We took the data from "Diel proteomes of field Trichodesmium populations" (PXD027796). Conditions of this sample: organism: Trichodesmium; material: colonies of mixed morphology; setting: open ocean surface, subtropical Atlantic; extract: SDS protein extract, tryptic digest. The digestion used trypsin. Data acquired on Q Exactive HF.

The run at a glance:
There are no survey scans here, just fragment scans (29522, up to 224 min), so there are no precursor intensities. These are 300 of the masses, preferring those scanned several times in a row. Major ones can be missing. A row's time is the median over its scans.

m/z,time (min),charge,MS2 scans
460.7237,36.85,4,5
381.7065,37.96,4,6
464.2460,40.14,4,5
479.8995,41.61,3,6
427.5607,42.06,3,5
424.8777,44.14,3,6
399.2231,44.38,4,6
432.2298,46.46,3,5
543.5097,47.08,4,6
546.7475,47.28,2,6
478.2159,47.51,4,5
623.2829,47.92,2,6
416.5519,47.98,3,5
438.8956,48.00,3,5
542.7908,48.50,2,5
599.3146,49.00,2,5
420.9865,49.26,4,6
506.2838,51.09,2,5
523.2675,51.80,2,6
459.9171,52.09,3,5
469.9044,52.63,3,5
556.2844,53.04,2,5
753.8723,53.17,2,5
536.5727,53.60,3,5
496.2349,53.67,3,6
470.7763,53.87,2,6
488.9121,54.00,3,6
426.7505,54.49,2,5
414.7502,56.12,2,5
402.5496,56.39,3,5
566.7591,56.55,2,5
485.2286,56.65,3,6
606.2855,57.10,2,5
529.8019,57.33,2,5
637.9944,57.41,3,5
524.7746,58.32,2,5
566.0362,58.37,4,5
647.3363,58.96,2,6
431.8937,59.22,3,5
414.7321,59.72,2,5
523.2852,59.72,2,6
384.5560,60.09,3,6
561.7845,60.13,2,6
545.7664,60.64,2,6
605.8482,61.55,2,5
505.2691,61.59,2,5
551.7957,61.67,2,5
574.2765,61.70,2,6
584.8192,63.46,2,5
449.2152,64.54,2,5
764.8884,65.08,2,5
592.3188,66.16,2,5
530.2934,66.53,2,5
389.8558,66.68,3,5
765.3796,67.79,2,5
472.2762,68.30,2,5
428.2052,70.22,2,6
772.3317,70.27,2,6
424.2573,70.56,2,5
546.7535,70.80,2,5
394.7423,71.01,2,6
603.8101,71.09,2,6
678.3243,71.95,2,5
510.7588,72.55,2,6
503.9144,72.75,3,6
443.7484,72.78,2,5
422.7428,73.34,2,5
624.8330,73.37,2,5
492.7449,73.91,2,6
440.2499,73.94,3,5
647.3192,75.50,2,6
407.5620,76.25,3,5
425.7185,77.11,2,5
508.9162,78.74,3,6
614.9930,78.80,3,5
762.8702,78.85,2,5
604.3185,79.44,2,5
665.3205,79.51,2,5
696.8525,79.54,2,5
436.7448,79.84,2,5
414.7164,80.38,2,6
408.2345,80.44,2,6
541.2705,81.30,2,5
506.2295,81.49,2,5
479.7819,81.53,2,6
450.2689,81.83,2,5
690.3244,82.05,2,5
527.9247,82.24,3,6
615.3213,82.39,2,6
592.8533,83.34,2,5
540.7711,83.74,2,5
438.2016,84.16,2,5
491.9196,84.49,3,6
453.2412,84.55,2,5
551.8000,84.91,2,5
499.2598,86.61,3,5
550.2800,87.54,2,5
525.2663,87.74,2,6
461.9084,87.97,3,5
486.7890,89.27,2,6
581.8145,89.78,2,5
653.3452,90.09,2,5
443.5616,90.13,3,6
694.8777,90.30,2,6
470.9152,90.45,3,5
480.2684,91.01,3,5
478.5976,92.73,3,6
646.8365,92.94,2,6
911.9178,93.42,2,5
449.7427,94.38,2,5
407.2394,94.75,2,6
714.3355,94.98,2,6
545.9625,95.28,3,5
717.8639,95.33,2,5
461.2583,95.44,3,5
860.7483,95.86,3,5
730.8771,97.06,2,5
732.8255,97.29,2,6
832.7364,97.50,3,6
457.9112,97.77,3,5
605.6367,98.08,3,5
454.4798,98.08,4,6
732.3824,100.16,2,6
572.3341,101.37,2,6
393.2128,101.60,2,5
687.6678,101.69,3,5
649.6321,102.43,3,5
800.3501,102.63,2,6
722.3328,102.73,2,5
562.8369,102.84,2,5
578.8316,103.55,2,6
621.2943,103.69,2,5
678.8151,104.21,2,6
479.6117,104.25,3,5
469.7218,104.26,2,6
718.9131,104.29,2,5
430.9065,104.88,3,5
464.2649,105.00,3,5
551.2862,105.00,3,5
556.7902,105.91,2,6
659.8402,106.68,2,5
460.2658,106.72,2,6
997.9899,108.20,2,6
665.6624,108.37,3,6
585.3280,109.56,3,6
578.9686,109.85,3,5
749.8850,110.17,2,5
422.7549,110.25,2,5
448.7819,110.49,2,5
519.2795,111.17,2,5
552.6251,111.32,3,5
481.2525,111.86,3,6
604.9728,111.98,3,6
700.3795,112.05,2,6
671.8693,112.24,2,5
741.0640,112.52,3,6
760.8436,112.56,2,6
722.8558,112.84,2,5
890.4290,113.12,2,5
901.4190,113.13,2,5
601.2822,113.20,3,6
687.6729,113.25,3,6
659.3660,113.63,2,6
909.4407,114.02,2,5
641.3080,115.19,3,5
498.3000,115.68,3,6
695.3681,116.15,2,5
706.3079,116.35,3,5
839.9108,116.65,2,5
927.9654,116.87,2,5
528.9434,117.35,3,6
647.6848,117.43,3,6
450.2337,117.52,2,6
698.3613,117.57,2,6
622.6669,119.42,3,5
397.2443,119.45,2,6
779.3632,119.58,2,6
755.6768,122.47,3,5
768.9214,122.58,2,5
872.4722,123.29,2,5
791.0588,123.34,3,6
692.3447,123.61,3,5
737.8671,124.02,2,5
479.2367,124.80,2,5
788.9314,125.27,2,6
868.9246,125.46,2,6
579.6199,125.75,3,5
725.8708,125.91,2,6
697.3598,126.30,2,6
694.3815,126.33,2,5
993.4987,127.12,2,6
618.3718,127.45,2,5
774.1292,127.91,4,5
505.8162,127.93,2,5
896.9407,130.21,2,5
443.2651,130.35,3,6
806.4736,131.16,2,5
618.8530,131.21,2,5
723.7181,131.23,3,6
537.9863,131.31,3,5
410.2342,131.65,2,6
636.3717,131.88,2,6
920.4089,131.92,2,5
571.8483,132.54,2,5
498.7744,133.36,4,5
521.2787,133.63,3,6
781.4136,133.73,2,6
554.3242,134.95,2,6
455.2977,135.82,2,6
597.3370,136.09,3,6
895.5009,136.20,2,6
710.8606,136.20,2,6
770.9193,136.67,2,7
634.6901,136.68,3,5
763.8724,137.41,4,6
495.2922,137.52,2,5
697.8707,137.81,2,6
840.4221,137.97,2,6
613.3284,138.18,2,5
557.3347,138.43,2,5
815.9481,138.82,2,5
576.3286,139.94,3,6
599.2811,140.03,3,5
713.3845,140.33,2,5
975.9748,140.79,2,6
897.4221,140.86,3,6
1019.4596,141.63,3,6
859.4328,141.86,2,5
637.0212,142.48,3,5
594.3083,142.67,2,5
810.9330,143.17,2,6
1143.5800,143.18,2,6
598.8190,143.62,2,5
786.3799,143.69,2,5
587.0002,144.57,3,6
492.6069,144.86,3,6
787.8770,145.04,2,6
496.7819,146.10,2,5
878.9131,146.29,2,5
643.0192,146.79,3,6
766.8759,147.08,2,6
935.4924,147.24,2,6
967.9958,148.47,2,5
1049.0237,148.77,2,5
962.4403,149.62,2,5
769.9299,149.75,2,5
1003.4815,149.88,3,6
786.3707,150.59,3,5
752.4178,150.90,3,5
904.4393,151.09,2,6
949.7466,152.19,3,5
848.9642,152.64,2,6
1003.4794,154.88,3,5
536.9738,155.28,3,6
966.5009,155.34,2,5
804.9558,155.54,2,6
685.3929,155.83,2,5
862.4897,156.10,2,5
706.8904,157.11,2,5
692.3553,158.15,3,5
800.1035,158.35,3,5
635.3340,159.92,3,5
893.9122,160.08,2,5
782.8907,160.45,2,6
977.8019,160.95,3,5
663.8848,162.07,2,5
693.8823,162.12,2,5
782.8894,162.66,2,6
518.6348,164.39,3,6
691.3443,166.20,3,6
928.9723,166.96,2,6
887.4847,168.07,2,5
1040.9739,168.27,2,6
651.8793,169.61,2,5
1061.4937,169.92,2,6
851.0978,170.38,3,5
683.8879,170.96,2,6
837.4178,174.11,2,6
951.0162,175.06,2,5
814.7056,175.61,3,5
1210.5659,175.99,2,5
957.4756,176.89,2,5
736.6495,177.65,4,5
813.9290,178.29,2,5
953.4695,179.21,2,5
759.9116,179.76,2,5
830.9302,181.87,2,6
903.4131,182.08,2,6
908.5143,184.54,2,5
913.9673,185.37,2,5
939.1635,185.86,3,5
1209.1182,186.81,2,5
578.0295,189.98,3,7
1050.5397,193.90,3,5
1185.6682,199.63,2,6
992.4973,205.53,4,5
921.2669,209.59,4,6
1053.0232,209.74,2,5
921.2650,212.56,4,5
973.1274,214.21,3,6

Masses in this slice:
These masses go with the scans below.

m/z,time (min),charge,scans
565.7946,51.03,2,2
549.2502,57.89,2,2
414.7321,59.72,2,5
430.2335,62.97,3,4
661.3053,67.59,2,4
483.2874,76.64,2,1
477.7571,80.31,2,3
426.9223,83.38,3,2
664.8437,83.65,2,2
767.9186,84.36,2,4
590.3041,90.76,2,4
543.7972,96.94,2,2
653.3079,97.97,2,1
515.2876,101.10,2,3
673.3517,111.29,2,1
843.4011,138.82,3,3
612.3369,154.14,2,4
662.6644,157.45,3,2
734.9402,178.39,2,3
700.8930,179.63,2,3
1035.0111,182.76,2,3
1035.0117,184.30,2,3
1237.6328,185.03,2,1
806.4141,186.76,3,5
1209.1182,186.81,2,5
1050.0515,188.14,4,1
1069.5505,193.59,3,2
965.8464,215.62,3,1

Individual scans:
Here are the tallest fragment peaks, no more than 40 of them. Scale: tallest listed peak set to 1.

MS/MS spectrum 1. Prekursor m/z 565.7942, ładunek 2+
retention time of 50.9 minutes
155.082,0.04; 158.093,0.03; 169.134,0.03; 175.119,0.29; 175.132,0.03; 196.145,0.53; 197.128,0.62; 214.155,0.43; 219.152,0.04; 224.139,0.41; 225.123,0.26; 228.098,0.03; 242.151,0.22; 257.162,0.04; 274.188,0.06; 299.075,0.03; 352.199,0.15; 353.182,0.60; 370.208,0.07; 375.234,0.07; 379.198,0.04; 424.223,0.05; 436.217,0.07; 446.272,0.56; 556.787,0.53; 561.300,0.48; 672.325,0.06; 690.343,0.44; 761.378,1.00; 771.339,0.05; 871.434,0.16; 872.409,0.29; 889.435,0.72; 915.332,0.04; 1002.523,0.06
Best candidate: QLQAEDATVR
ID confidence: 99%
Close rivals: none
Assignments:
158.093 → y1-NH3
175.119 → y1
214.155 → a2
224.139 → b2-H2O
225.123 → b2-NH3
242.151 → b2
257.162 → y2-NH3
274.188 → y2
352.199 → b3-H2O
353.182 → b3-NH3
370.208 → b3
375.234 → y3
424.223 → b4-NH3
436.217 → y8-H2O++
446.272 → y4
556.787 → prec-H2O++
561.300 → y5
672.325 → y6-H2O
690.343 → y6
761.378 → y7
871.434 → y8-H2O
872.409 → y8-NH3
889.435 → y8
1002.523 → y9

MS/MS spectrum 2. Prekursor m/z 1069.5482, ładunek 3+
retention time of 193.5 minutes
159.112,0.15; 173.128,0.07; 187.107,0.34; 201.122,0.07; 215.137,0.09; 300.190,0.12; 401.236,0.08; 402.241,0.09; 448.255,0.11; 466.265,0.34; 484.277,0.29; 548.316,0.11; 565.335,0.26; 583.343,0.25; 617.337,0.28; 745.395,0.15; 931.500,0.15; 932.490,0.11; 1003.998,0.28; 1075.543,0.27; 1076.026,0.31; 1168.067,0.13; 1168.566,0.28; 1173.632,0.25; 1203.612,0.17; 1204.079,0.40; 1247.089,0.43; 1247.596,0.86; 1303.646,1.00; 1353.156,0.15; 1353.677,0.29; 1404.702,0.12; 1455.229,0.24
Best candidate: none found

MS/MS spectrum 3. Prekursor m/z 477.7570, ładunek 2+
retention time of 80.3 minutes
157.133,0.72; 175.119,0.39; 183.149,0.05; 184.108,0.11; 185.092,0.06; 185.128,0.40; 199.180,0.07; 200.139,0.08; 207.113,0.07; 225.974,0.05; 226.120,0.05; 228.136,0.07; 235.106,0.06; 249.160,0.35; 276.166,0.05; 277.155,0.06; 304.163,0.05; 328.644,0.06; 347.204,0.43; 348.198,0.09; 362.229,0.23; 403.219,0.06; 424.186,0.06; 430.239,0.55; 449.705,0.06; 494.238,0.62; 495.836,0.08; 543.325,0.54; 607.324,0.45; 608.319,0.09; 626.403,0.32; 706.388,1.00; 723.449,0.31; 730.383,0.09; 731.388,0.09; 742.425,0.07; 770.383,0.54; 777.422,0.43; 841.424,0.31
Best candidate: LAYLM[+15.9949]ATR
ID confidence: 99%
Close rivals: none
Assignments:
157.133 → a2
175.119 → y1
185.128 → b2
207.113 → AY-CO internal
235.106 → AY internal
249.160 → YL-CO internal
276.166 → y2
277.155 → YL internal
304.163 → y5++
347.204 → y3
430.239 → y4-CH4SO
494.238 → y4
543.325 → y5-CH4SO
607.324 → y5
608.319 → b5
706.388 → y6-CH4SO
770.383 → y6
777.422 → y7-CH4SO
841.424 → y7

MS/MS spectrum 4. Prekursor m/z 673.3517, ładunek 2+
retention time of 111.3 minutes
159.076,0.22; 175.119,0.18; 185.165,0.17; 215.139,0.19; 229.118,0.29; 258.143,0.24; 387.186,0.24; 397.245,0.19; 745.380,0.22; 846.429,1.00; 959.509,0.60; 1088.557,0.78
Best candidate: SAVEITQEALER
ID confidence: 99%
Close rivals: none
Assignments:
159.076 → b2
175.119 → y1
215.139 → IT internal
229.118 → VE internal
258.143 → b3
387.186 → b4
745.380 → y6
846.429 → y7
959.509 → y8
1088.557 → y9

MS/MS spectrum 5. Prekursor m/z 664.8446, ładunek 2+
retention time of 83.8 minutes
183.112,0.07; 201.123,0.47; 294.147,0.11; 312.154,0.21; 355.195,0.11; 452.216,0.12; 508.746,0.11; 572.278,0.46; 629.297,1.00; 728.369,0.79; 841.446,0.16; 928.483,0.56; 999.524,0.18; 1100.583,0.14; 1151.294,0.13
Best candidate: EVTASLVGPD[+57.0215]AGR
ID confidence: 70%
Close rivals: none
Assignments:
201.123 → a2
312.154 → b3-H2O
572.278 → y5
629.297 → y6
728.369 → y7
841.446 → y8
928.483 → y9
999.524 → y10
1100.583 → y11

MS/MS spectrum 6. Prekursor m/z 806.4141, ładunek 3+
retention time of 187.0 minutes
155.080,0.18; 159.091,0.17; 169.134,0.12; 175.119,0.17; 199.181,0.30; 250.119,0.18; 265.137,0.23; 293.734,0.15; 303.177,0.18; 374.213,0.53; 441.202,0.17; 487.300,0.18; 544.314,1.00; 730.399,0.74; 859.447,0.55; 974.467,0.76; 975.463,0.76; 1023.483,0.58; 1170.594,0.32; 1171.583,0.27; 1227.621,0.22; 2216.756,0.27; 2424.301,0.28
Best candidate: LINYC[+57.0215]LVVGGTGPVDEWGIAGAR
ID confidence: 90%
Close rivals: none
Assignments:
155.080 → GP internal
159.091 → immonium W
175.119 → y1
199.181 → a2
303.177 → y3
374.213 → y4
441.202 → PVDE internal
487.300 → y5
544.314 → y6
730.399 → y7
859.447 → y8
974.467 → y9
975.463 → y9 isotope
1170.594 → y11
1227.621 → y12

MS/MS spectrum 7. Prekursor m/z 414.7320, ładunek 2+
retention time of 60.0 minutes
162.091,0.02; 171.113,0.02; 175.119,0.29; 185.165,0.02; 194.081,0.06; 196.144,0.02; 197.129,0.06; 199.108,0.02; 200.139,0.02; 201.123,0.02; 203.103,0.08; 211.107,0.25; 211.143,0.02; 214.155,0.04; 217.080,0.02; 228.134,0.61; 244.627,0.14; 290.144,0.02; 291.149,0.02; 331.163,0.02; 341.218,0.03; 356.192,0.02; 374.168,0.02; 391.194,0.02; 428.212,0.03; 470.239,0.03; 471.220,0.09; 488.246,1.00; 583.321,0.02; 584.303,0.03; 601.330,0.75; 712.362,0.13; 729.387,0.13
Best candidate: VQLPTDR
ID confidence: 99%
Close rivals: none
Assignments:
171.113 → PT-CO internal
175.119 → y1
199.108 → PT internal
200.139 → a2
211.107 → b2-NH3
211.143 → LP internal
217.080 → TD internal
228.134 → b2
244.627 → y4++
290.144 → y2
341.218 → b3
356.192 → y6-H2O++
374.168 → y3-NH3
391.194 → y3
470.239 → y4-H2O
471.220 → y4-NH3
488.246 → y4
583.321 → y5-H2O
584.303 → y5-NH3
601.330 → y5
712.362 → y6-NH3
729.387 → y6

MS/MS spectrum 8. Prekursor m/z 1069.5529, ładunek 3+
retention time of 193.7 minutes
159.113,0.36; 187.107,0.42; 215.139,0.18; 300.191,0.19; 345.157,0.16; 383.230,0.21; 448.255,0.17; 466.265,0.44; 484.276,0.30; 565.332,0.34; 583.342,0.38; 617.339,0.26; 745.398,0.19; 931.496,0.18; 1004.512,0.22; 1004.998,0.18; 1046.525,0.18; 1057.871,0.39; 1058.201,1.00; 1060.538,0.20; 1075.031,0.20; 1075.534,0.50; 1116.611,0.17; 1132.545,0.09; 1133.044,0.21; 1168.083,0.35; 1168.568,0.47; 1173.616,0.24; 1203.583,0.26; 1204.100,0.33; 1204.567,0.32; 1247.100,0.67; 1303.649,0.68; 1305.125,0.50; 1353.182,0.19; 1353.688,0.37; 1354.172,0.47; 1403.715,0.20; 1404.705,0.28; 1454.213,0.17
Best candidate: unknown

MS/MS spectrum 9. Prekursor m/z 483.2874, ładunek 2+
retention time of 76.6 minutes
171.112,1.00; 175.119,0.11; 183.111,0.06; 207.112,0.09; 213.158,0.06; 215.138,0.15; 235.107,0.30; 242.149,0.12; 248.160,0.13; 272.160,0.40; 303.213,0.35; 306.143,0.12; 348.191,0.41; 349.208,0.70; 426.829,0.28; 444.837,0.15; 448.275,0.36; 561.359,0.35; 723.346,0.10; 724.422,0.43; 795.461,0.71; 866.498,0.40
Best candidate: VAAYLVTTK
ID confidence: 99%
Close rivals: none
Assignments:
171.112 → b2
207.112 → AY-CO internal
213.158 → LV internal
235.107 → AY internal
242.149 → b3
248.160 → y2
306.143 → AAY internal
348.191 → AYL internal
349.208 → y3
448.275 → y4
561.359 → y5
724.422 → y6
795.461 → y7
866.498 → y8

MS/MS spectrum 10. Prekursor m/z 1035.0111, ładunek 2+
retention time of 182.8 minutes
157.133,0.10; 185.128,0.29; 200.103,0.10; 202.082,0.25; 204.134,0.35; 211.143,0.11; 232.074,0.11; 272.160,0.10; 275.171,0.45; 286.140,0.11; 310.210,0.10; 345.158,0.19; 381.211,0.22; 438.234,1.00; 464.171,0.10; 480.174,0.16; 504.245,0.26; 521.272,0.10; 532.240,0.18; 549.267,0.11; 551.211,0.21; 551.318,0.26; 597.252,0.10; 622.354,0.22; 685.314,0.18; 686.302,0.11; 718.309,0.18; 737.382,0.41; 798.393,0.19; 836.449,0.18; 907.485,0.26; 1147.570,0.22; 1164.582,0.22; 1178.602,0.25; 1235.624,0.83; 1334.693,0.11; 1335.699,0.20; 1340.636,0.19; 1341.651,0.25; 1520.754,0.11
Best candidate: not identified

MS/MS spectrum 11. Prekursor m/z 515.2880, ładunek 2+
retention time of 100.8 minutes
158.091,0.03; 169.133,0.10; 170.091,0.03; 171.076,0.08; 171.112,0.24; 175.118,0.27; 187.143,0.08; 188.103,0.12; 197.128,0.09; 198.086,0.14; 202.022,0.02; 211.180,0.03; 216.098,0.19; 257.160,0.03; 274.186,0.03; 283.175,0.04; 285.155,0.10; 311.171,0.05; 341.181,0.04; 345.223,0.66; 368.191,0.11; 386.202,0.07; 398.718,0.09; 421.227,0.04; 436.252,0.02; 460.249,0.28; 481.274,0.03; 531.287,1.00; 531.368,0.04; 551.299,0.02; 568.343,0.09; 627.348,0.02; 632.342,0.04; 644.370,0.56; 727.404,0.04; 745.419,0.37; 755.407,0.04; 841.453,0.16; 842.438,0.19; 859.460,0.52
Best candidate: GINTLADAVR
ID confidence: 99%
Close rivals: none
Assignments:
158.091 → y1-NH3
171.112 → b2
175.118 → y1
188.103 → NT-CO internal
198.086 → NT-H2O internal
216.098 → NT internal
257.160 → a3
274.186 → y2
285.155 → b3
345.223 → y3
368.191 → b4-H2O
386.202 → b4
421.227 → y8-H2O++
460.249 → y4
481.274 → b5-H2O
531.287 → y5
627.348 → y6-NH3
644.370 → y6
727.404 → y7-H2O
745.419 → y7
841.453 → y8-H2O
842.438 → y8-NH3
859.460 → y8

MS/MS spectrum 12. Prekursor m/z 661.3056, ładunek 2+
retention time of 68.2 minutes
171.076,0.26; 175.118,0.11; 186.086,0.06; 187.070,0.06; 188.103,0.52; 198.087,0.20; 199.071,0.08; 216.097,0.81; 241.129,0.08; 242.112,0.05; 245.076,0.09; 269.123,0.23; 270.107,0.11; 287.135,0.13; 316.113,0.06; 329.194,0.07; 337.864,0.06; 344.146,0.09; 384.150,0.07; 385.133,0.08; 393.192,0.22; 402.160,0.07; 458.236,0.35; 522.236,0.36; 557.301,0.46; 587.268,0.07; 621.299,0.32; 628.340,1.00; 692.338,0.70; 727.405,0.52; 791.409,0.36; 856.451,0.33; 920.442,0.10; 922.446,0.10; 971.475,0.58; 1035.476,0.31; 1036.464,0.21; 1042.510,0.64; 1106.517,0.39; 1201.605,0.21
Best candidate: NTADEVAVEAM[+15.9949]R
ID confidence: 99%
Close rivals: none
Assignments:
175.118 → y1
187.070 → AD internal
188.103 → a2
198.087 → b2-H2O
199.071 → b2-NH3
216.097 → b2
245.076 → DE internal
269.123 → b3-H2O
270.107 → b3-NH3
287.135 → b3
316.113 → ADE internal
329.194 → y3-CH4SO
344.146 → DEV internal
384.150 → b4-H2O
385.133 → b4-NH3
393.192 → y3
402.160 → b4
458.236 → y4-CH4SO
522.236 → y4
557.301 → y5-CH4SO
621.299 → y5
628.340 → y6-CH4SO
692.338 → y6
727.405 → y7-CH4SO
791.409 → y7
856.451 → y8-CH4SO
920.442 → y8
971.475 → y9-CH4SO
1035.476 → y9
1042.510 → y10-CH4SO
1106.517 → y10

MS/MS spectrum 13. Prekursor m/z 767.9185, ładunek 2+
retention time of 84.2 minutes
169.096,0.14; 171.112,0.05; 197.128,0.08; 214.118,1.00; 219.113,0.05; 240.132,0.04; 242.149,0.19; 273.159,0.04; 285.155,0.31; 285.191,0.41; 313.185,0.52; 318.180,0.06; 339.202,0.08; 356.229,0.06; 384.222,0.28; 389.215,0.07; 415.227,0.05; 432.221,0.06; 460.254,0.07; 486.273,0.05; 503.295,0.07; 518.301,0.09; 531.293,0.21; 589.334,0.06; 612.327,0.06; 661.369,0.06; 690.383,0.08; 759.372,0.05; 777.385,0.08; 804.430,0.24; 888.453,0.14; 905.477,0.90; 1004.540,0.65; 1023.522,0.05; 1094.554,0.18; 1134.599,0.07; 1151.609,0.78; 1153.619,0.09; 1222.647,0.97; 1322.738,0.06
Best candidate: AAAVAFVTNTASQRK
ID confidence: 99%
Close rivals: none
Assignments:
171.112 → AV internal
214.118 → b3
219.113 → AF internal
242.149 → AAV internal
285.191 → a4
313.185 → b4
318.180 → VAF internal
356.229 → a5
384.222 → b5
389.215 → AVAF internal
503.295 → a6
518.301 → y4
531.293 → b6
589.334 → y5
661.369 → y12++
690.383 → y6
804.430 → y7
888.453 → y8-NH3
905.477 → y8
1004.540 → y9
1151.609 → y10
1222.647 → y11

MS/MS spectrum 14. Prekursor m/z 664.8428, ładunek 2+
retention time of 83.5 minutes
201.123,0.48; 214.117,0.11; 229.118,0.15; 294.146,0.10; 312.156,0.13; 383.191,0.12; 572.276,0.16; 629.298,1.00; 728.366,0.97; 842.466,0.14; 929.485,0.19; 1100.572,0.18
Best candidate: EVTASLVGPD[+57.0215]AGR
ID confidence: 35%
Close rivals: none
Assignments:
201.123 → a2
229.118 → b2
312.156 → b3-H2O
383.191 → b4-H2O
572.276 → y5
629.298 → y6
728.366 → y7
1100.572 → y11

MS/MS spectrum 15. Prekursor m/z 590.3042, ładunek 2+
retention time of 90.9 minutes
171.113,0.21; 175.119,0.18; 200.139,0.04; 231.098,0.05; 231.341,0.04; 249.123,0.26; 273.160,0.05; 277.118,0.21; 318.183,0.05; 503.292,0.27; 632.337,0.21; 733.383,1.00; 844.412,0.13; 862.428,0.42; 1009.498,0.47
Best candidate: AVFQTSELER
ID confidence: 75%
Close rivals: none
Assignments:
171.113 → b2
175.119 → y1
318.183 → b3
844.412 → y7-H2O
862.428 → y7
1009.498 → y8

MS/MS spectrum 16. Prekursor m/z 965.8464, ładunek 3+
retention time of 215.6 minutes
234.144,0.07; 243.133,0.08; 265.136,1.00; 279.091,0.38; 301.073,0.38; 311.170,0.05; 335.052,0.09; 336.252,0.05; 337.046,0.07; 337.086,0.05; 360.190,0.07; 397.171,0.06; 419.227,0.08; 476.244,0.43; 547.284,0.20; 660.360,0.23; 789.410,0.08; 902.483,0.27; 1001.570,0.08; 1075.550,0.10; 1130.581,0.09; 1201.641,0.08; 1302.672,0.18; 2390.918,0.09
Best candidate: VGATAAVYSAAILEYLTAEVLELAGNASK
ID confidence: 90%
Close rivals: none
Assignments:
234.144 → y2
243.133 → LE internal
265.136 → y6-H2O++
311.170 → b4-H2O
419.227 → y4
476.244 → y5
547.284 → y6
660.360 → y7
789.410 → y8
902.483 → y9
1001.570 → y10
1201.641 → y12
1302.672 → y13

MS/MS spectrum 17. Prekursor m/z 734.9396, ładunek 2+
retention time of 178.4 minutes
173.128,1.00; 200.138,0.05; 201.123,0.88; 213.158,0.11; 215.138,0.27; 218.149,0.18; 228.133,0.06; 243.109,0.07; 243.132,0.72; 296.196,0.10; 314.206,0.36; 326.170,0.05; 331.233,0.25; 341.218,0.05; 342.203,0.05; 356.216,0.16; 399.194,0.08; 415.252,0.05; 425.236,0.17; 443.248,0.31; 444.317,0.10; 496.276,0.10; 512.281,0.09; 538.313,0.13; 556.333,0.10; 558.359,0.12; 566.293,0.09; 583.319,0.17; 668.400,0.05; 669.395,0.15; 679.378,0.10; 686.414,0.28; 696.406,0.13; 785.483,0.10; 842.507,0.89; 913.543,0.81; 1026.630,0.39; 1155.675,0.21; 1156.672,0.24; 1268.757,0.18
Best candidate: TVLELAGVQNILAK
ID confidence: 99%
Close rivals: none
Assignments:
173.128 → a2
200.138 → y2-H2O
201.123 → b2
213.158 → VL internal
215.138 → LE-CO internal
218.149 → y2
228.133 → VQ internal
243.109 → QN internal
243.132 → LE internal
296.196 → b3-H2O
314.206 → b3
331.233 → y3
341.218 → NIL internal
342.203 → VLE internal
356.216 → LEL internal
399.194 → GVQN internal
415.252 → a4
425.236 → b4-H2O
443.248 → b4
444.317 → y4
556.333 → b5
558.359 → y5
669.395 → y6-NH3
686.414 → y6
785.483 → y7
842.507 → y8
913.543 → y9
1026.630 → y10
1155.675 → y11
1156.672 → y11 isotope
1268.757 → y12

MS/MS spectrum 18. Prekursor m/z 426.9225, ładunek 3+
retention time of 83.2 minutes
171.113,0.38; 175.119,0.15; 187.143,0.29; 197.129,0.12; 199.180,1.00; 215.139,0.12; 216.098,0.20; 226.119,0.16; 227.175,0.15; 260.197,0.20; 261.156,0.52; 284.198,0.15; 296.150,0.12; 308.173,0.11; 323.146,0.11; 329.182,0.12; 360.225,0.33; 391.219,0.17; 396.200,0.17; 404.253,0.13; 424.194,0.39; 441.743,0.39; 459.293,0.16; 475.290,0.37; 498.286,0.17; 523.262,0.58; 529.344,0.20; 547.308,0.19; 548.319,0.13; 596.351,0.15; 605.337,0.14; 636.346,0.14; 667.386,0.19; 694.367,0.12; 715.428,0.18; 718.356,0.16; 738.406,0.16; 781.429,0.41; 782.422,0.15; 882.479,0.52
Best candidate: GIILTNAHVVNK
ID confidence: 99%
Close rivals: none
Assignments:
171.113 → b2
261.156 → y2
284.198 → b3
308.173 → AHV internal
323.146 → NAH internal
329.182 → LTN internal
360.225 → y3
391.219 → y7++
424.194 → TNAH internal
441.743 → y8++
459.293 → y4
498.286 → y9++
596.351 → y5
667.386 → y6
781.429 → y7
882.479 → y8

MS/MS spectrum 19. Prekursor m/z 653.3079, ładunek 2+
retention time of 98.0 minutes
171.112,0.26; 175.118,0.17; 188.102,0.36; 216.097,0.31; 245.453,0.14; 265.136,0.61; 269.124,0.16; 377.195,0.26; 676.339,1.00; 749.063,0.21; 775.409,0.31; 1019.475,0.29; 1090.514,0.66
Compared with scan 12, the neutral mass is about 16.00 Da lighter. Shared peaks include that scan's b2 and y1. Shifted by that mass: that scan's y3 to 377.195, y6 to 676.339, y7 to 775.409, y9 to 1019.475, y10 to 1090.514.
Best candidate: NTADEVAVEAMR
ID confidence: 99%
Close rivals: none
Assignments:
171.112 → VA internal
175.118 → y1
188.102 → a2
216.097 → b2
269.124 → b3-H2O
377.195 → y3
676.339 → y6
775.409 → y7
1019.475 → y9
1090.514 → y10

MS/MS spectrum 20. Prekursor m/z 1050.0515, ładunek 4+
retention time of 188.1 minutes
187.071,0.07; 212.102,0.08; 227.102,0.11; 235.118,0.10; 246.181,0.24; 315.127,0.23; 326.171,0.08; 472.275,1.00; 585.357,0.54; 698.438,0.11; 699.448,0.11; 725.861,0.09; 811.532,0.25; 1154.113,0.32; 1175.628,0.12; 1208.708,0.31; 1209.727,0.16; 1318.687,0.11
Best candidate: GEQVPHPFIGIQM[+15.9949]ITLNPEIAKENNSDPNSVLILPEVK
ID confidence: 90%
Close rivals: none
Assignments:
187.071 → b2
212.102 → NP internal
227.102 → PE internal
235.118 → PH internal
246.181 → y2
315.127 → b3
326.171 → PEV internal
472.275 → y4
585.357 → y5
698.438 → y6
725.861 → b13++
811.532 → y7
1175.628 → b11
1208.708 → y11

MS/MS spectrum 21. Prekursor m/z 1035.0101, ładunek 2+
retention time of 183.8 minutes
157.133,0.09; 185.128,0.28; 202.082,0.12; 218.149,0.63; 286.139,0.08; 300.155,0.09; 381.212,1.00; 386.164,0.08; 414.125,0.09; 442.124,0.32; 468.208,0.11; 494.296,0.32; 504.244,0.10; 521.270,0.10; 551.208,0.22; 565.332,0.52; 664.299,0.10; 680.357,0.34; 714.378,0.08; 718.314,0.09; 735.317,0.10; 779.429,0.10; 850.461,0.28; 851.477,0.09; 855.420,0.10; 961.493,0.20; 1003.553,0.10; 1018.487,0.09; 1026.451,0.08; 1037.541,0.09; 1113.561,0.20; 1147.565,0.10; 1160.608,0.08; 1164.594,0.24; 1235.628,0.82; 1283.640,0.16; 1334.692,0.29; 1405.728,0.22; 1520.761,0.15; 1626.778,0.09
Best candidate: LASNYDAVAQE[+57.0215]AVDAIYAK
ID confidence: 70%
Close rivals: none
Assignments:
157.133 → a2
185.128 → b2
202.082 → SN internal
218.149 → y2
286.139 → DAV internal
300.155 → DAI internal
381.212 → y3
386.164 → AQE[+57.0215] internal
494.296 → y4
565.332 → y5
664.299 → b6
680.357 → y6
779.429 → y7
850.461 → y8
1147.565 → y10-NH3
1164.594 → y10
1235.628 → y11
1334.692 → y12
1405.728 → y13
1520.761 → y14

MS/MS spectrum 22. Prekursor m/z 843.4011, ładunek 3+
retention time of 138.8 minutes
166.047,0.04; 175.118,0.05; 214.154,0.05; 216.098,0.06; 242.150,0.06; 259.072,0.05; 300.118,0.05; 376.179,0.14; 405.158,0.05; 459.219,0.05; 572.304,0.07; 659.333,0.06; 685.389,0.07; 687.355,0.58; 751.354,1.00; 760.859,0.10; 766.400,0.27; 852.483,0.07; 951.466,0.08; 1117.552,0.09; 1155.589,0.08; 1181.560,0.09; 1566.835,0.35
Best candidate: SKQDLIEM[+15.9949]EGTVTESLPNAM[+15.9949]FR
ID confidence: 30%
Close rivals: SKQDLIEM[+15.9949]EGTVTESLP[+15.9949]NAMFR 10%
Localization is not certain.
Assignments, assuming the first:
175.118 → y1
376.179 → y6++
459.219 → b4
572.304 → b5
685.389 → b6
687.355 → y6-CH4SO
751.354 → y6
951.466 → y8
1181.560 → y10

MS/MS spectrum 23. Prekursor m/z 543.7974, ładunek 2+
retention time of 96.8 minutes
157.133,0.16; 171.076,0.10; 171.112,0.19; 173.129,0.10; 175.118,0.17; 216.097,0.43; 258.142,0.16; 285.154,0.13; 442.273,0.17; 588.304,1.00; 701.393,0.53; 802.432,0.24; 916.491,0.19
Against scan 11, the neutral mass is about 57.02 Da heavier. Recurring here: that scan's b2, b3 and y1. Shifted by that mass: scan 11's y5 to 588.304, y6 to 701.393, y7 to 802.432, y8 to 916.491.
Best candidate: GINTLAD[+57.0215]AVR
ID confidence: 70%
Close rivals: none
Assignments:
171.112 → b2
175.118 → y1
216.097 → NT internal
285.154 → b3
588.304 → y5
701.393 → y6
802.432 → y7
916.491 → y8

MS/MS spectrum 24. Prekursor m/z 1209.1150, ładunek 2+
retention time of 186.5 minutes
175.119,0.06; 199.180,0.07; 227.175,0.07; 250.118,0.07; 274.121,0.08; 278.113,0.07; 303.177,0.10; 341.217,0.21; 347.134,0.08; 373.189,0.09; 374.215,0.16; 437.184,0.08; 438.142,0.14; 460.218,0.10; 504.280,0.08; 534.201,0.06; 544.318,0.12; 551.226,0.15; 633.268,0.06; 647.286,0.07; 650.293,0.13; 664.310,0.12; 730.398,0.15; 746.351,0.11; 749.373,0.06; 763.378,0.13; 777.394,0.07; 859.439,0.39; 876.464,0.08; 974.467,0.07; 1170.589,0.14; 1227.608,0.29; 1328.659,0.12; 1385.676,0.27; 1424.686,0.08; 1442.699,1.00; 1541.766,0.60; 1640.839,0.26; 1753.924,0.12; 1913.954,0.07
Same neutral mass as scan 6, at another charge and at about the same time. The peaks in common include that scan's y3, y4, y6, y7, y8, y9, y11 and y12.
Best candidate: LINYC[+57.0215]LVVGGTGPVDEWGIAGAR
ID confidence: 99%
Close rivals: none
Assignments:
175.119 → y1
199.180 → a2
227.175 → b2
250.118 → NY-CO internal
274.121 → C[+57.0215]L internal
278.113 → NY internal
303.177 → y3
341.217 → b3
373.189 → C[+57.0215]LV internal
374.215 → y4
437.184 → YC[+57.0215]L internal
438.142 → NYC[+57.0215] internal
504.280 → b4
544.318 → y6
551.226 → INYC[+57.0215] internal
647.286 → b5-NH3
664.310 → b5
730.398 → y7
777.394 → b6
859.439 → y8
876.464 → b7
974.467 → y9
1170.589 → y11
1227.608 → y12
1328.659 → y13
1385.676 → y14
1424.686 → y15-H2O
1442.699 → y15
1541.766 → y16
1640.839 → y17
1753.924 → y18
1913.954 → y19

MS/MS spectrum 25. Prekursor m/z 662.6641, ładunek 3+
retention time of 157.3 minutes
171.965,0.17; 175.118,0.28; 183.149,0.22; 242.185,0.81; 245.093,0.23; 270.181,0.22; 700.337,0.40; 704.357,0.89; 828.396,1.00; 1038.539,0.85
Best candidate: LKAEDFPM[+15.9949]PLQFTNYR
ID confidence: 90%
Close rivals: none
Assignments:
175.118 → y1
242.185 → b2
245.093 → PM[+15.9949] internal
700.337 → y5
704.357 → b6
828.396 → y6
1038.539 → y8

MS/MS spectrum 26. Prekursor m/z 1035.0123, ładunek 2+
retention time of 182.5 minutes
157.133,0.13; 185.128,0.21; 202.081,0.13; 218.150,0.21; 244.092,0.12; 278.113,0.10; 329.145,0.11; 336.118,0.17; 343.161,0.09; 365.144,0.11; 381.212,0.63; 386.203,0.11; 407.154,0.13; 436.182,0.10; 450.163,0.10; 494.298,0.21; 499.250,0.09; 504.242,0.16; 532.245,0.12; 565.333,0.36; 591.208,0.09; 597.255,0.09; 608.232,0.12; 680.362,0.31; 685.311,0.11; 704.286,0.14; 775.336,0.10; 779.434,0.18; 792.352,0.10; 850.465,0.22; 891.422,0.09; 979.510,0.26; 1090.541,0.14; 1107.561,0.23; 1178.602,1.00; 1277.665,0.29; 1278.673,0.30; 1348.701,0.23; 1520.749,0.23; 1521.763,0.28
Best candidate: LASNYD[+57.0215]AVAQEAVDAIYAK
ID confidence: 90%
Close rivals: none
Assignments:
157.133 → a2
185.128 → b2
202.081 → SN internal
218.150 → y2
244.092 → D[+57.0215]A internal
278.113 → NY internal
329.145 → AQE internal
336.118 → YD[+57.0215] internal
343.161 → D[+57.0215]AV internal
365.144 → SNY internal
381.212 → y3
386.203 → b4
407.154 → YD[+57.0215]A internal
436.182 → ASNY internal
450.163 → NYD[+57.0215] internal
494.298 → y4
532.245 → b5-NH3
565.333 → y5
680.362 → y6
704.286 → b6-NH3
779.434 → y7
792.352 → b7
850.465 → y8
891.422 → b8
979.510 → y9
1090.541 → y10-NH3
1107.561 → y10
1178.602 → y11
1277.665 → y12
1278.673 → y12 isotope
1348.701 → y13
1520.749 → y14
1521.763 → y14 isotope

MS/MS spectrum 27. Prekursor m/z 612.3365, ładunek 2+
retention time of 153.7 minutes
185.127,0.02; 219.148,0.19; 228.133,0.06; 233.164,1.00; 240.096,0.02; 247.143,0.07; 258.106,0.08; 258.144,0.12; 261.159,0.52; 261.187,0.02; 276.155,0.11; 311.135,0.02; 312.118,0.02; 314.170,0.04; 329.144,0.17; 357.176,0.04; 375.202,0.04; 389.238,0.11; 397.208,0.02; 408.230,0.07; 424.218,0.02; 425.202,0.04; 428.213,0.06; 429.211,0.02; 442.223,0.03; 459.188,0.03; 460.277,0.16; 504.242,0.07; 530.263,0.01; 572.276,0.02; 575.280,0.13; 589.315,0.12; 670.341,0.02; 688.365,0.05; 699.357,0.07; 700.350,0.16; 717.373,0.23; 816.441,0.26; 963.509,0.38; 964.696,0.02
Best candidate: FLFVQEAIEK
ID confidence: 99%
Close rivals: none
Assignments:
185.127 → AI internal
219.148 → FV-CO internal
228.133 → VQ internal
233.164 → a2
240.096 → QE-H2O internal
247.143 → FV internal
258.106 → QE internal
258.144 → y2-H2O
261.159 → b2
276.155 → y2
311.135 → QEA-H2O internal
314.170 → EAI internal
329.144 → QEA internal
357.176 → VQE internal
375.202 → FVQ internal
389.238 → y3
408.230 → b3
428.213 → VQEA internal
460.277 → y4
504.242 → FVQE internal
589.315 → y5
699.357 → y6-H2O
700.350 → y6-NH3
717.373 → y6
816.441 → y7
963.509 → y8

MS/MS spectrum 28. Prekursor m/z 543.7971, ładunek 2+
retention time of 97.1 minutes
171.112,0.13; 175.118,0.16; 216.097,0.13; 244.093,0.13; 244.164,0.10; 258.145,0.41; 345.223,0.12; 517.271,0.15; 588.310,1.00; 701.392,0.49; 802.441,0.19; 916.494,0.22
Relative to scan 11, this peptide measures about 57.02 Da heavier. Recurring here: that scan's b2, y1 and y3. Shifted by that mass: that scan's y4 to 517.271, y5 to 588.310, y6 to 701.392, y7 to 802.441.
Best candidate: GINTLAD[+57.0215]AVR
ID confidence: 90%
Close rivals: none
Assignments:
171.112 → b2
175.118 → y1
216.097 → NT internal
244.093 → AD[+57.0215] internal
345.223 → y3
517.271 → y4
588.310 → y5
701.392 → y6
802.441 → y7

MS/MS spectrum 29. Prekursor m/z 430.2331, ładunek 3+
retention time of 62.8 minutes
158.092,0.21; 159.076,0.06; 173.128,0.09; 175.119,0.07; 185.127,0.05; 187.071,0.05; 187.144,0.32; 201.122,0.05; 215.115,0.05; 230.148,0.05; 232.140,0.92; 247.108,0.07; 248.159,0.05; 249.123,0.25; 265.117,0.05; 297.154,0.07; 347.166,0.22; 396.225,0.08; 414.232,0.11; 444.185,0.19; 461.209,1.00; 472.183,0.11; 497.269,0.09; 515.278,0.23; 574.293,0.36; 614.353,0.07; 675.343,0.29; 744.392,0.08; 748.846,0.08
Best candidate: ADKVTVTLNDGR
ID confidence: 99%
Close rivals: none
Assignments:
158.092 → y1-NH3
159.076 → a2
173.128 → VT-CO internal
175.119 → y1
187.071 → b2
201.122 → VT internal
215.115 → y2-NH3
232.140 → y2
297.154 → b3-H2O
347.166 → y3
396.225 → b4-H2O
414.232 → b4
444.185 → y4-NH3
461.209 → y4
497.269 → b5-H2O
515.278 → b5
574.293 → y5
614.353 → b6
675.343 → y6

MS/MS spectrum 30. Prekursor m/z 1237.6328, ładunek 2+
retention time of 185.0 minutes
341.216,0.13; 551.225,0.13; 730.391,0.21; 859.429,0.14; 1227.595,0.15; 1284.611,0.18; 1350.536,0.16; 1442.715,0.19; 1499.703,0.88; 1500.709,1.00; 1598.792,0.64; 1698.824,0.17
Best candidate: LINYC[+57.0215]LVVGGTGPVD[+57.0215]EWGIAGAR
ID confidence: 35%
Close rivals: LINYC[+57.0215]LVVGGTGPVDE[+57.0215]WGIAGAR 5%
Localization is not certain.
Assignments, assuming the first:
341.216 → b3
551.225 → INYC[+57.0215] internal
730.391 → y7
859.429 → y8
1227.595 → y11
1284.611 → y12
1442.715 → y14
1499.703 → y15
1500.709 → y15 isotope
1598.792 → y16

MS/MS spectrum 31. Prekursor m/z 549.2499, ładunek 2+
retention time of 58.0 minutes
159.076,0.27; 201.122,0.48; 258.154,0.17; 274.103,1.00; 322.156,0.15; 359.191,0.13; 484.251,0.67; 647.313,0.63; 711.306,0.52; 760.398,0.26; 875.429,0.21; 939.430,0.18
Best candidate: SADIYPEM[+15.9949]R
ID confidence: 99%
Close rivals: none
Assignments:
159.076 → b2
274.103 → b3
322.156 → y2
484.251 → y4-CH4SO
647.313 → b6
711.306 → y5
760.398 → y6-CH4SO
875.429 → y7-CH4SO
939.430 → y7

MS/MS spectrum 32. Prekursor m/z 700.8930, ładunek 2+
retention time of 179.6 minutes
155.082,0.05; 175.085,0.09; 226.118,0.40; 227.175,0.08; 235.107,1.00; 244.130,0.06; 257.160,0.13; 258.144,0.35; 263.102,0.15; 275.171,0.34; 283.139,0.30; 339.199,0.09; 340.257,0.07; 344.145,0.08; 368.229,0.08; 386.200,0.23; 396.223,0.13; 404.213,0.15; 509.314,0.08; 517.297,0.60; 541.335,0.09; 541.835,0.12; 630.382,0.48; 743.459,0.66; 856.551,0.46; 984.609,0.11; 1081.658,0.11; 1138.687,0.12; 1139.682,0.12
Best candidate: DFGPQLLILEQK
ID confidence: 99%
Close rivals: none
Assignments:
155.082 → GP internal
226.118 → PQ internal
227.175 → LL internal
235.107 → a2
257.160 → y2-H2O
258.144 → y2-NH3
263.102 → b2
275.171 → y2
283.139 → GPQ internal
340.257 → LLI internal
386.200 → y3-H2O
396.223 → GPQL internal
404.213 → y3
517.297 → y4
541.335 → y9++
541.835 → y9++ isotope
630.382 → y5
743.459 → y6
856.551 → y7
984.609 → y8
1081.658 → y9
1138.687 → y10
1139.682 → y10 isotope

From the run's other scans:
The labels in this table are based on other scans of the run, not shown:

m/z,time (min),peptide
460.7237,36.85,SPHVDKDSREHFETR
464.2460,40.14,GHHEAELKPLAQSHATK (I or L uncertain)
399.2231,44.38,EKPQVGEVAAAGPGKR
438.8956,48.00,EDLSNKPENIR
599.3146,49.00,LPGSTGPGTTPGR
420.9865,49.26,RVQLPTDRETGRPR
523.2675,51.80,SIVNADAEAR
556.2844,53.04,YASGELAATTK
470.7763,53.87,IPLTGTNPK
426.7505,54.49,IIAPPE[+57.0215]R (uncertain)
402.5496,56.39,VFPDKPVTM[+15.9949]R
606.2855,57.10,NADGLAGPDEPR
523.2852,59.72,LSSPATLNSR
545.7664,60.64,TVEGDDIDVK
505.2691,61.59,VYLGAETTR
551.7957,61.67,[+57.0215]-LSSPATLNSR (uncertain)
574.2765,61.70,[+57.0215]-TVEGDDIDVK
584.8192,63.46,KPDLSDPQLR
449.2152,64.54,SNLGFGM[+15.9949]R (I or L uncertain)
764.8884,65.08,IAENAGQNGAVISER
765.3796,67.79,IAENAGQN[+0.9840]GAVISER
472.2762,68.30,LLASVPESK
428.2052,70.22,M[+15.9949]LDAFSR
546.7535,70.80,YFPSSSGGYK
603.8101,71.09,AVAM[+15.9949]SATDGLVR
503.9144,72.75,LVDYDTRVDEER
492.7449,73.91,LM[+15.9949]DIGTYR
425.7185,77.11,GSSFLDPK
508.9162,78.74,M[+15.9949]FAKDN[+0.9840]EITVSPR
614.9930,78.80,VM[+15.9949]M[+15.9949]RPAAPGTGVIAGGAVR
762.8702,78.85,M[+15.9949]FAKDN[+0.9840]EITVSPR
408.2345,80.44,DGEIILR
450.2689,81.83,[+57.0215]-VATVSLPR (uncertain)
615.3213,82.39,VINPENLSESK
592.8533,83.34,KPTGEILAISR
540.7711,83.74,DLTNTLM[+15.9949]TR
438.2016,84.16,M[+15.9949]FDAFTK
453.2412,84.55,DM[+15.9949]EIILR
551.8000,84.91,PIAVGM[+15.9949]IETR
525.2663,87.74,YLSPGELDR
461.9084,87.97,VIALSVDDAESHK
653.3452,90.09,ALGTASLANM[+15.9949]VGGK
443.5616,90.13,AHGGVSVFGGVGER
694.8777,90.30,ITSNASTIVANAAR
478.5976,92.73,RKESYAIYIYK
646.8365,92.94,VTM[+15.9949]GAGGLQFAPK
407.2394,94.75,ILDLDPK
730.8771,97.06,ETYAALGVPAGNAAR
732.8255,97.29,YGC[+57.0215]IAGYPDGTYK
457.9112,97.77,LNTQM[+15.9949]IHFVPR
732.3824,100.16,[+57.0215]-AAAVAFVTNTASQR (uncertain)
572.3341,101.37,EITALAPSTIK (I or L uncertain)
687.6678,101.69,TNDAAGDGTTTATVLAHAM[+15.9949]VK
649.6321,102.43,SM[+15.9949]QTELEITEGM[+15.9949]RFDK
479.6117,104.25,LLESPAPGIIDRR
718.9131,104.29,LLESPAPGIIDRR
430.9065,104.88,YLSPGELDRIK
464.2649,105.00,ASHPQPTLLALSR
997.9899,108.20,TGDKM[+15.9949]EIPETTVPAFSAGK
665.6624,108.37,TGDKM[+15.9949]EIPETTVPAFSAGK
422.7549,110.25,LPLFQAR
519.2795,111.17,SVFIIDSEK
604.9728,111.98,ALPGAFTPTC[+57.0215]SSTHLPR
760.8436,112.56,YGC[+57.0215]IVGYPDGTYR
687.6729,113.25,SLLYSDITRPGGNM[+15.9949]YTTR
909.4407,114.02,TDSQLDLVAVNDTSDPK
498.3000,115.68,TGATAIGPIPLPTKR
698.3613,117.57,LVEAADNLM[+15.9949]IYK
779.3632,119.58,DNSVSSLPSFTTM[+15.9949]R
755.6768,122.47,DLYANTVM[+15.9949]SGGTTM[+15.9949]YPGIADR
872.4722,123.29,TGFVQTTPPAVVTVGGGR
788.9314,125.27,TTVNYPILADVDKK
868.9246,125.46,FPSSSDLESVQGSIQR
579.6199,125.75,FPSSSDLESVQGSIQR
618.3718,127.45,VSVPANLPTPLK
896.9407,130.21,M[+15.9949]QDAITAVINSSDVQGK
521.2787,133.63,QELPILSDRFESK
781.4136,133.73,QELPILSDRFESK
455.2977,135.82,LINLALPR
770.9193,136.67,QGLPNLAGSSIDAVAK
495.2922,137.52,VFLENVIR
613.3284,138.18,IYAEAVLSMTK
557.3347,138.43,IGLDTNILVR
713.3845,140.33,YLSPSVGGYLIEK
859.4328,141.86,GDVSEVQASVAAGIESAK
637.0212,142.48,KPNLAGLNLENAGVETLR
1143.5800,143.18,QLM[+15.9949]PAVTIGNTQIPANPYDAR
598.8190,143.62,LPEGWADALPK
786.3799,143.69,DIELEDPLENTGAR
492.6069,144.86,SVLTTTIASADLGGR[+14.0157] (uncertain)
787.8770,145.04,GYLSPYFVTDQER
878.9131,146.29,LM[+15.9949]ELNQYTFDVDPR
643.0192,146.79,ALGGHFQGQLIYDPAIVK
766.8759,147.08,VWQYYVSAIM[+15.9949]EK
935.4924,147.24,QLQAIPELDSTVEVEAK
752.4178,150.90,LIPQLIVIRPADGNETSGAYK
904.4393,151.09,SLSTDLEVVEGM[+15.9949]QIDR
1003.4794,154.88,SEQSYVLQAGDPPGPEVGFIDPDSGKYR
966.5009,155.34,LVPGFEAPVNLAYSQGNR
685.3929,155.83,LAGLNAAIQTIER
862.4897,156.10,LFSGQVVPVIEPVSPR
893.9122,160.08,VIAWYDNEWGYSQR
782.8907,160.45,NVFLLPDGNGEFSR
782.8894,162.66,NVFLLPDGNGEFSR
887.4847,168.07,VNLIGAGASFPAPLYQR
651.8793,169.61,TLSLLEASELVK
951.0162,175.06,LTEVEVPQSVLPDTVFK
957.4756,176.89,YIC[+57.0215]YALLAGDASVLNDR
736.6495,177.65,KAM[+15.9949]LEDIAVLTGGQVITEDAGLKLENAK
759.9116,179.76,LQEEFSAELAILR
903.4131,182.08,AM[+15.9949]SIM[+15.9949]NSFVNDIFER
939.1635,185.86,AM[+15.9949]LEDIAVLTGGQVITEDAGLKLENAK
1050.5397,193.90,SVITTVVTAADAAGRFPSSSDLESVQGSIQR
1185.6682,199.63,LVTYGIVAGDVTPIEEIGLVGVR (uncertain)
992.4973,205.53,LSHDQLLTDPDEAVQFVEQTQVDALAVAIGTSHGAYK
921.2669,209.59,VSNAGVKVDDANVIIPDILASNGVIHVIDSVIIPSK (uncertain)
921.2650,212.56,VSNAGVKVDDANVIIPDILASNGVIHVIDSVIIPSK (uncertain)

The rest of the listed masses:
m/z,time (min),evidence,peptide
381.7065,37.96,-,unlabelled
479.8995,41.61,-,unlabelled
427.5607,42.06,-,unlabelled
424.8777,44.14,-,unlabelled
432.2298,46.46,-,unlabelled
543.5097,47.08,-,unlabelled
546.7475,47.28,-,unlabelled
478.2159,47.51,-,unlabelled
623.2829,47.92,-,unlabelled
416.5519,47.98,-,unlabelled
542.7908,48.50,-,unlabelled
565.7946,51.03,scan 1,QLQAEDATVR
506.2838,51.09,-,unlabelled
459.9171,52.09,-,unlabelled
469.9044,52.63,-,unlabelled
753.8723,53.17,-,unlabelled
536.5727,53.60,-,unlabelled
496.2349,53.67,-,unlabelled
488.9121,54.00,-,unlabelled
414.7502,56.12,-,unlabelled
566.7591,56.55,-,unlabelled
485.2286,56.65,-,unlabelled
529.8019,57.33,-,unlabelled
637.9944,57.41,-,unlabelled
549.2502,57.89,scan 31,SADIYPEM[+15.9949]R
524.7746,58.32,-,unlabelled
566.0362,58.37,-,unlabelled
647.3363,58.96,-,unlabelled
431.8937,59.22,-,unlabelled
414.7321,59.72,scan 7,VQLPTDR
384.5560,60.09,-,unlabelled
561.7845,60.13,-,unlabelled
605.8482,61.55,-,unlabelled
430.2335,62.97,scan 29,ADKVTVTLNDGR
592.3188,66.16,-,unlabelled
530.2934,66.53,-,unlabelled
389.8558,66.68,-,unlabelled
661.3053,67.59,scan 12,NTADEVAVEAM[+15.9949]R
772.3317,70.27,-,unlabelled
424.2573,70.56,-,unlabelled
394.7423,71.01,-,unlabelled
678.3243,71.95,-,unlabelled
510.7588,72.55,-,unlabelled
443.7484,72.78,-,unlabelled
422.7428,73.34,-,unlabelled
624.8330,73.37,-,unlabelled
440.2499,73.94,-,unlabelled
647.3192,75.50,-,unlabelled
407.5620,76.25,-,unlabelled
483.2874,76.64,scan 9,VAAYLVTTK
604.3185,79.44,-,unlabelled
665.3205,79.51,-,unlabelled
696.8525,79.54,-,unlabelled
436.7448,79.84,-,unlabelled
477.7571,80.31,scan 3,LAYLM[+15.9949]ATR
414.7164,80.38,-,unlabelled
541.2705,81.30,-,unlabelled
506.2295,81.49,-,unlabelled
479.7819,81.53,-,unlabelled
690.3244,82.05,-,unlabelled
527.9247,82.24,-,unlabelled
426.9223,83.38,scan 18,GIILTNAHVVNK
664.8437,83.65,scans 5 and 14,EVTASLVGPD[+57.0215]AGR (uncertain)
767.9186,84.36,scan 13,AAAVAFVTNTASQRK
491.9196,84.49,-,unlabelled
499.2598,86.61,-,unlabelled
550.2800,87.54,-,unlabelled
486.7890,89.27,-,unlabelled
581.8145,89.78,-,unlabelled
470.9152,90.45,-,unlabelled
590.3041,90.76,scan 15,AVFQTSELER (uncertain)
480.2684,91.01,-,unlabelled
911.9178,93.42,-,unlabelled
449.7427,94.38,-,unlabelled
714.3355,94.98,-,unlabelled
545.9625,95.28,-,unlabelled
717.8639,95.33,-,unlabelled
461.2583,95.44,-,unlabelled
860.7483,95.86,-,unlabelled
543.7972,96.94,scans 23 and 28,GINTLAD[+57.0215]AVR
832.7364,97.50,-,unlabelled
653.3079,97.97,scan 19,NTADEVAVEAMR
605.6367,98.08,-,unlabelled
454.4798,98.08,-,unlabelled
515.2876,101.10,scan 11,GINTLADAVR
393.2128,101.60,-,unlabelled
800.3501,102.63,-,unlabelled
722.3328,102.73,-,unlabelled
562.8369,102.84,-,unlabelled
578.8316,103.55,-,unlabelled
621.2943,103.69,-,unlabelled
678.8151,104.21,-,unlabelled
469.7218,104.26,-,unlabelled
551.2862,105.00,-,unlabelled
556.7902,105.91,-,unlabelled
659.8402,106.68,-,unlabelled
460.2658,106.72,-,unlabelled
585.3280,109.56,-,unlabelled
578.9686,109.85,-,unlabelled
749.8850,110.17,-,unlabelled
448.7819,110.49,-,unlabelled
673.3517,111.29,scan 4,SAVEITQEALER
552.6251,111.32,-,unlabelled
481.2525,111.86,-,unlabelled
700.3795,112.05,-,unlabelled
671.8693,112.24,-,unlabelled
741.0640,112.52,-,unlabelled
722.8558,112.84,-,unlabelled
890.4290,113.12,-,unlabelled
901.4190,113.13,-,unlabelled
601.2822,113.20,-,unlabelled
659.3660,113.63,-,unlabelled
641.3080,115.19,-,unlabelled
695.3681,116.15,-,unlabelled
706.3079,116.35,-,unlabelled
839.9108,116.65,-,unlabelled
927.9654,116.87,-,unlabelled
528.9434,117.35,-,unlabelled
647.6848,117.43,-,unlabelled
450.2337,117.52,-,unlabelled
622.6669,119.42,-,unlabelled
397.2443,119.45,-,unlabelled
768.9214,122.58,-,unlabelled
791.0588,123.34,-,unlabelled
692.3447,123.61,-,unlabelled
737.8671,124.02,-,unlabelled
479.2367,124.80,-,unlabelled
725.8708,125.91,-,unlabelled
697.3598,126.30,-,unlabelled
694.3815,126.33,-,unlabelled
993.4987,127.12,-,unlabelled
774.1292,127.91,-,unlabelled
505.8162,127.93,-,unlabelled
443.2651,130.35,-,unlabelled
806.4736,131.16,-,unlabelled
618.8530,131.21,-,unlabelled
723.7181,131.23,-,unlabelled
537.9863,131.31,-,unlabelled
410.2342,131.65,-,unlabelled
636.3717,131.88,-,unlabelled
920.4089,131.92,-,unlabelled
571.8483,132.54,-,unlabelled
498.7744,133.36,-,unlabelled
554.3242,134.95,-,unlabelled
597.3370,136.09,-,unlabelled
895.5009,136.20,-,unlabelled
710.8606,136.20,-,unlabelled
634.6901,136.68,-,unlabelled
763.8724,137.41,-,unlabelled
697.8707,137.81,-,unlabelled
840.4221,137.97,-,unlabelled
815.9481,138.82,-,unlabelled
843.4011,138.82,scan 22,SKQDLIEM[+15.9949]EGTVTESLPNAM[+15.9949]FR (only a guess)
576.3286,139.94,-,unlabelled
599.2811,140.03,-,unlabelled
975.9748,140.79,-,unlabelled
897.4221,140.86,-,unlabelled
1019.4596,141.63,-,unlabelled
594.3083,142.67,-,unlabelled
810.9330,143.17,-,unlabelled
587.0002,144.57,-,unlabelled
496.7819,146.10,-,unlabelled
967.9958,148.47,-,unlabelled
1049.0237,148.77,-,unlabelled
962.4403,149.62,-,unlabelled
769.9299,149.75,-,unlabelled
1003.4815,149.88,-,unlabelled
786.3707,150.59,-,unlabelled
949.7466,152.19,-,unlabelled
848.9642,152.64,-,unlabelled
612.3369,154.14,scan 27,FLFVQEAIEK
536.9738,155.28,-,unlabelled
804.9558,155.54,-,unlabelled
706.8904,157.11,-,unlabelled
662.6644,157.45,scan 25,LKAEDFPM[+15.9949]PLQFTNYR
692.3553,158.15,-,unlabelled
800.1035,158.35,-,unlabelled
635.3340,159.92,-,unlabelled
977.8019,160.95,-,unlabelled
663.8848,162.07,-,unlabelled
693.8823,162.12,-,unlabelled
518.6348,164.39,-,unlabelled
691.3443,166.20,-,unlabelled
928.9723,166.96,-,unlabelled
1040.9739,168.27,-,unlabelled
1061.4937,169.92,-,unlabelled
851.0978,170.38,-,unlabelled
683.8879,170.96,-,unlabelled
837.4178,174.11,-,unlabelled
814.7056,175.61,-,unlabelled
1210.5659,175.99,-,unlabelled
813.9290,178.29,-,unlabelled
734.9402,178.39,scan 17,TVLELAGVQNILAK
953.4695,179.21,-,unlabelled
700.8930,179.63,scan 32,DFGPQLLILEQK
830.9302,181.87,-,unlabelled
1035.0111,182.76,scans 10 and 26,LASNYD[+57.0215]AVAQEAVDAIYAK
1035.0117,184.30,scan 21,LASNYDAVAQE[+57.0215]AVDAIYAK (uncertain)
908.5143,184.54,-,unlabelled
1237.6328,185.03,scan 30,LINYC[+57.0215]LVVGGTGPVD[+57.0215]EWGIAGAR (only a guess)
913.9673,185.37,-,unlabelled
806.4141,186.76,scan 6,LINYC[+57.0215]LVVGGTGPVDEWGIAGAR
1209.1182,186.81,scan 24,LINYC[+57.0215]LVVGGTGPVDEWGIAGAR
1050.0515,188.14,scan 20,GEQVPHPFIGIQM[+15.9949]ITLNPEIAKENNSDPNSVLILPEVK
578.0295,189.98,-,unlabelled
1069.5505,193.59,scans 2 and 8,unlabelled
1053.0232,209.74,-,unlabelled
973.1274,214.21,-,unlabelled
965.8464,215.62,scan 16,VGATAAVYSAAILEYLTAEVLELAGNASK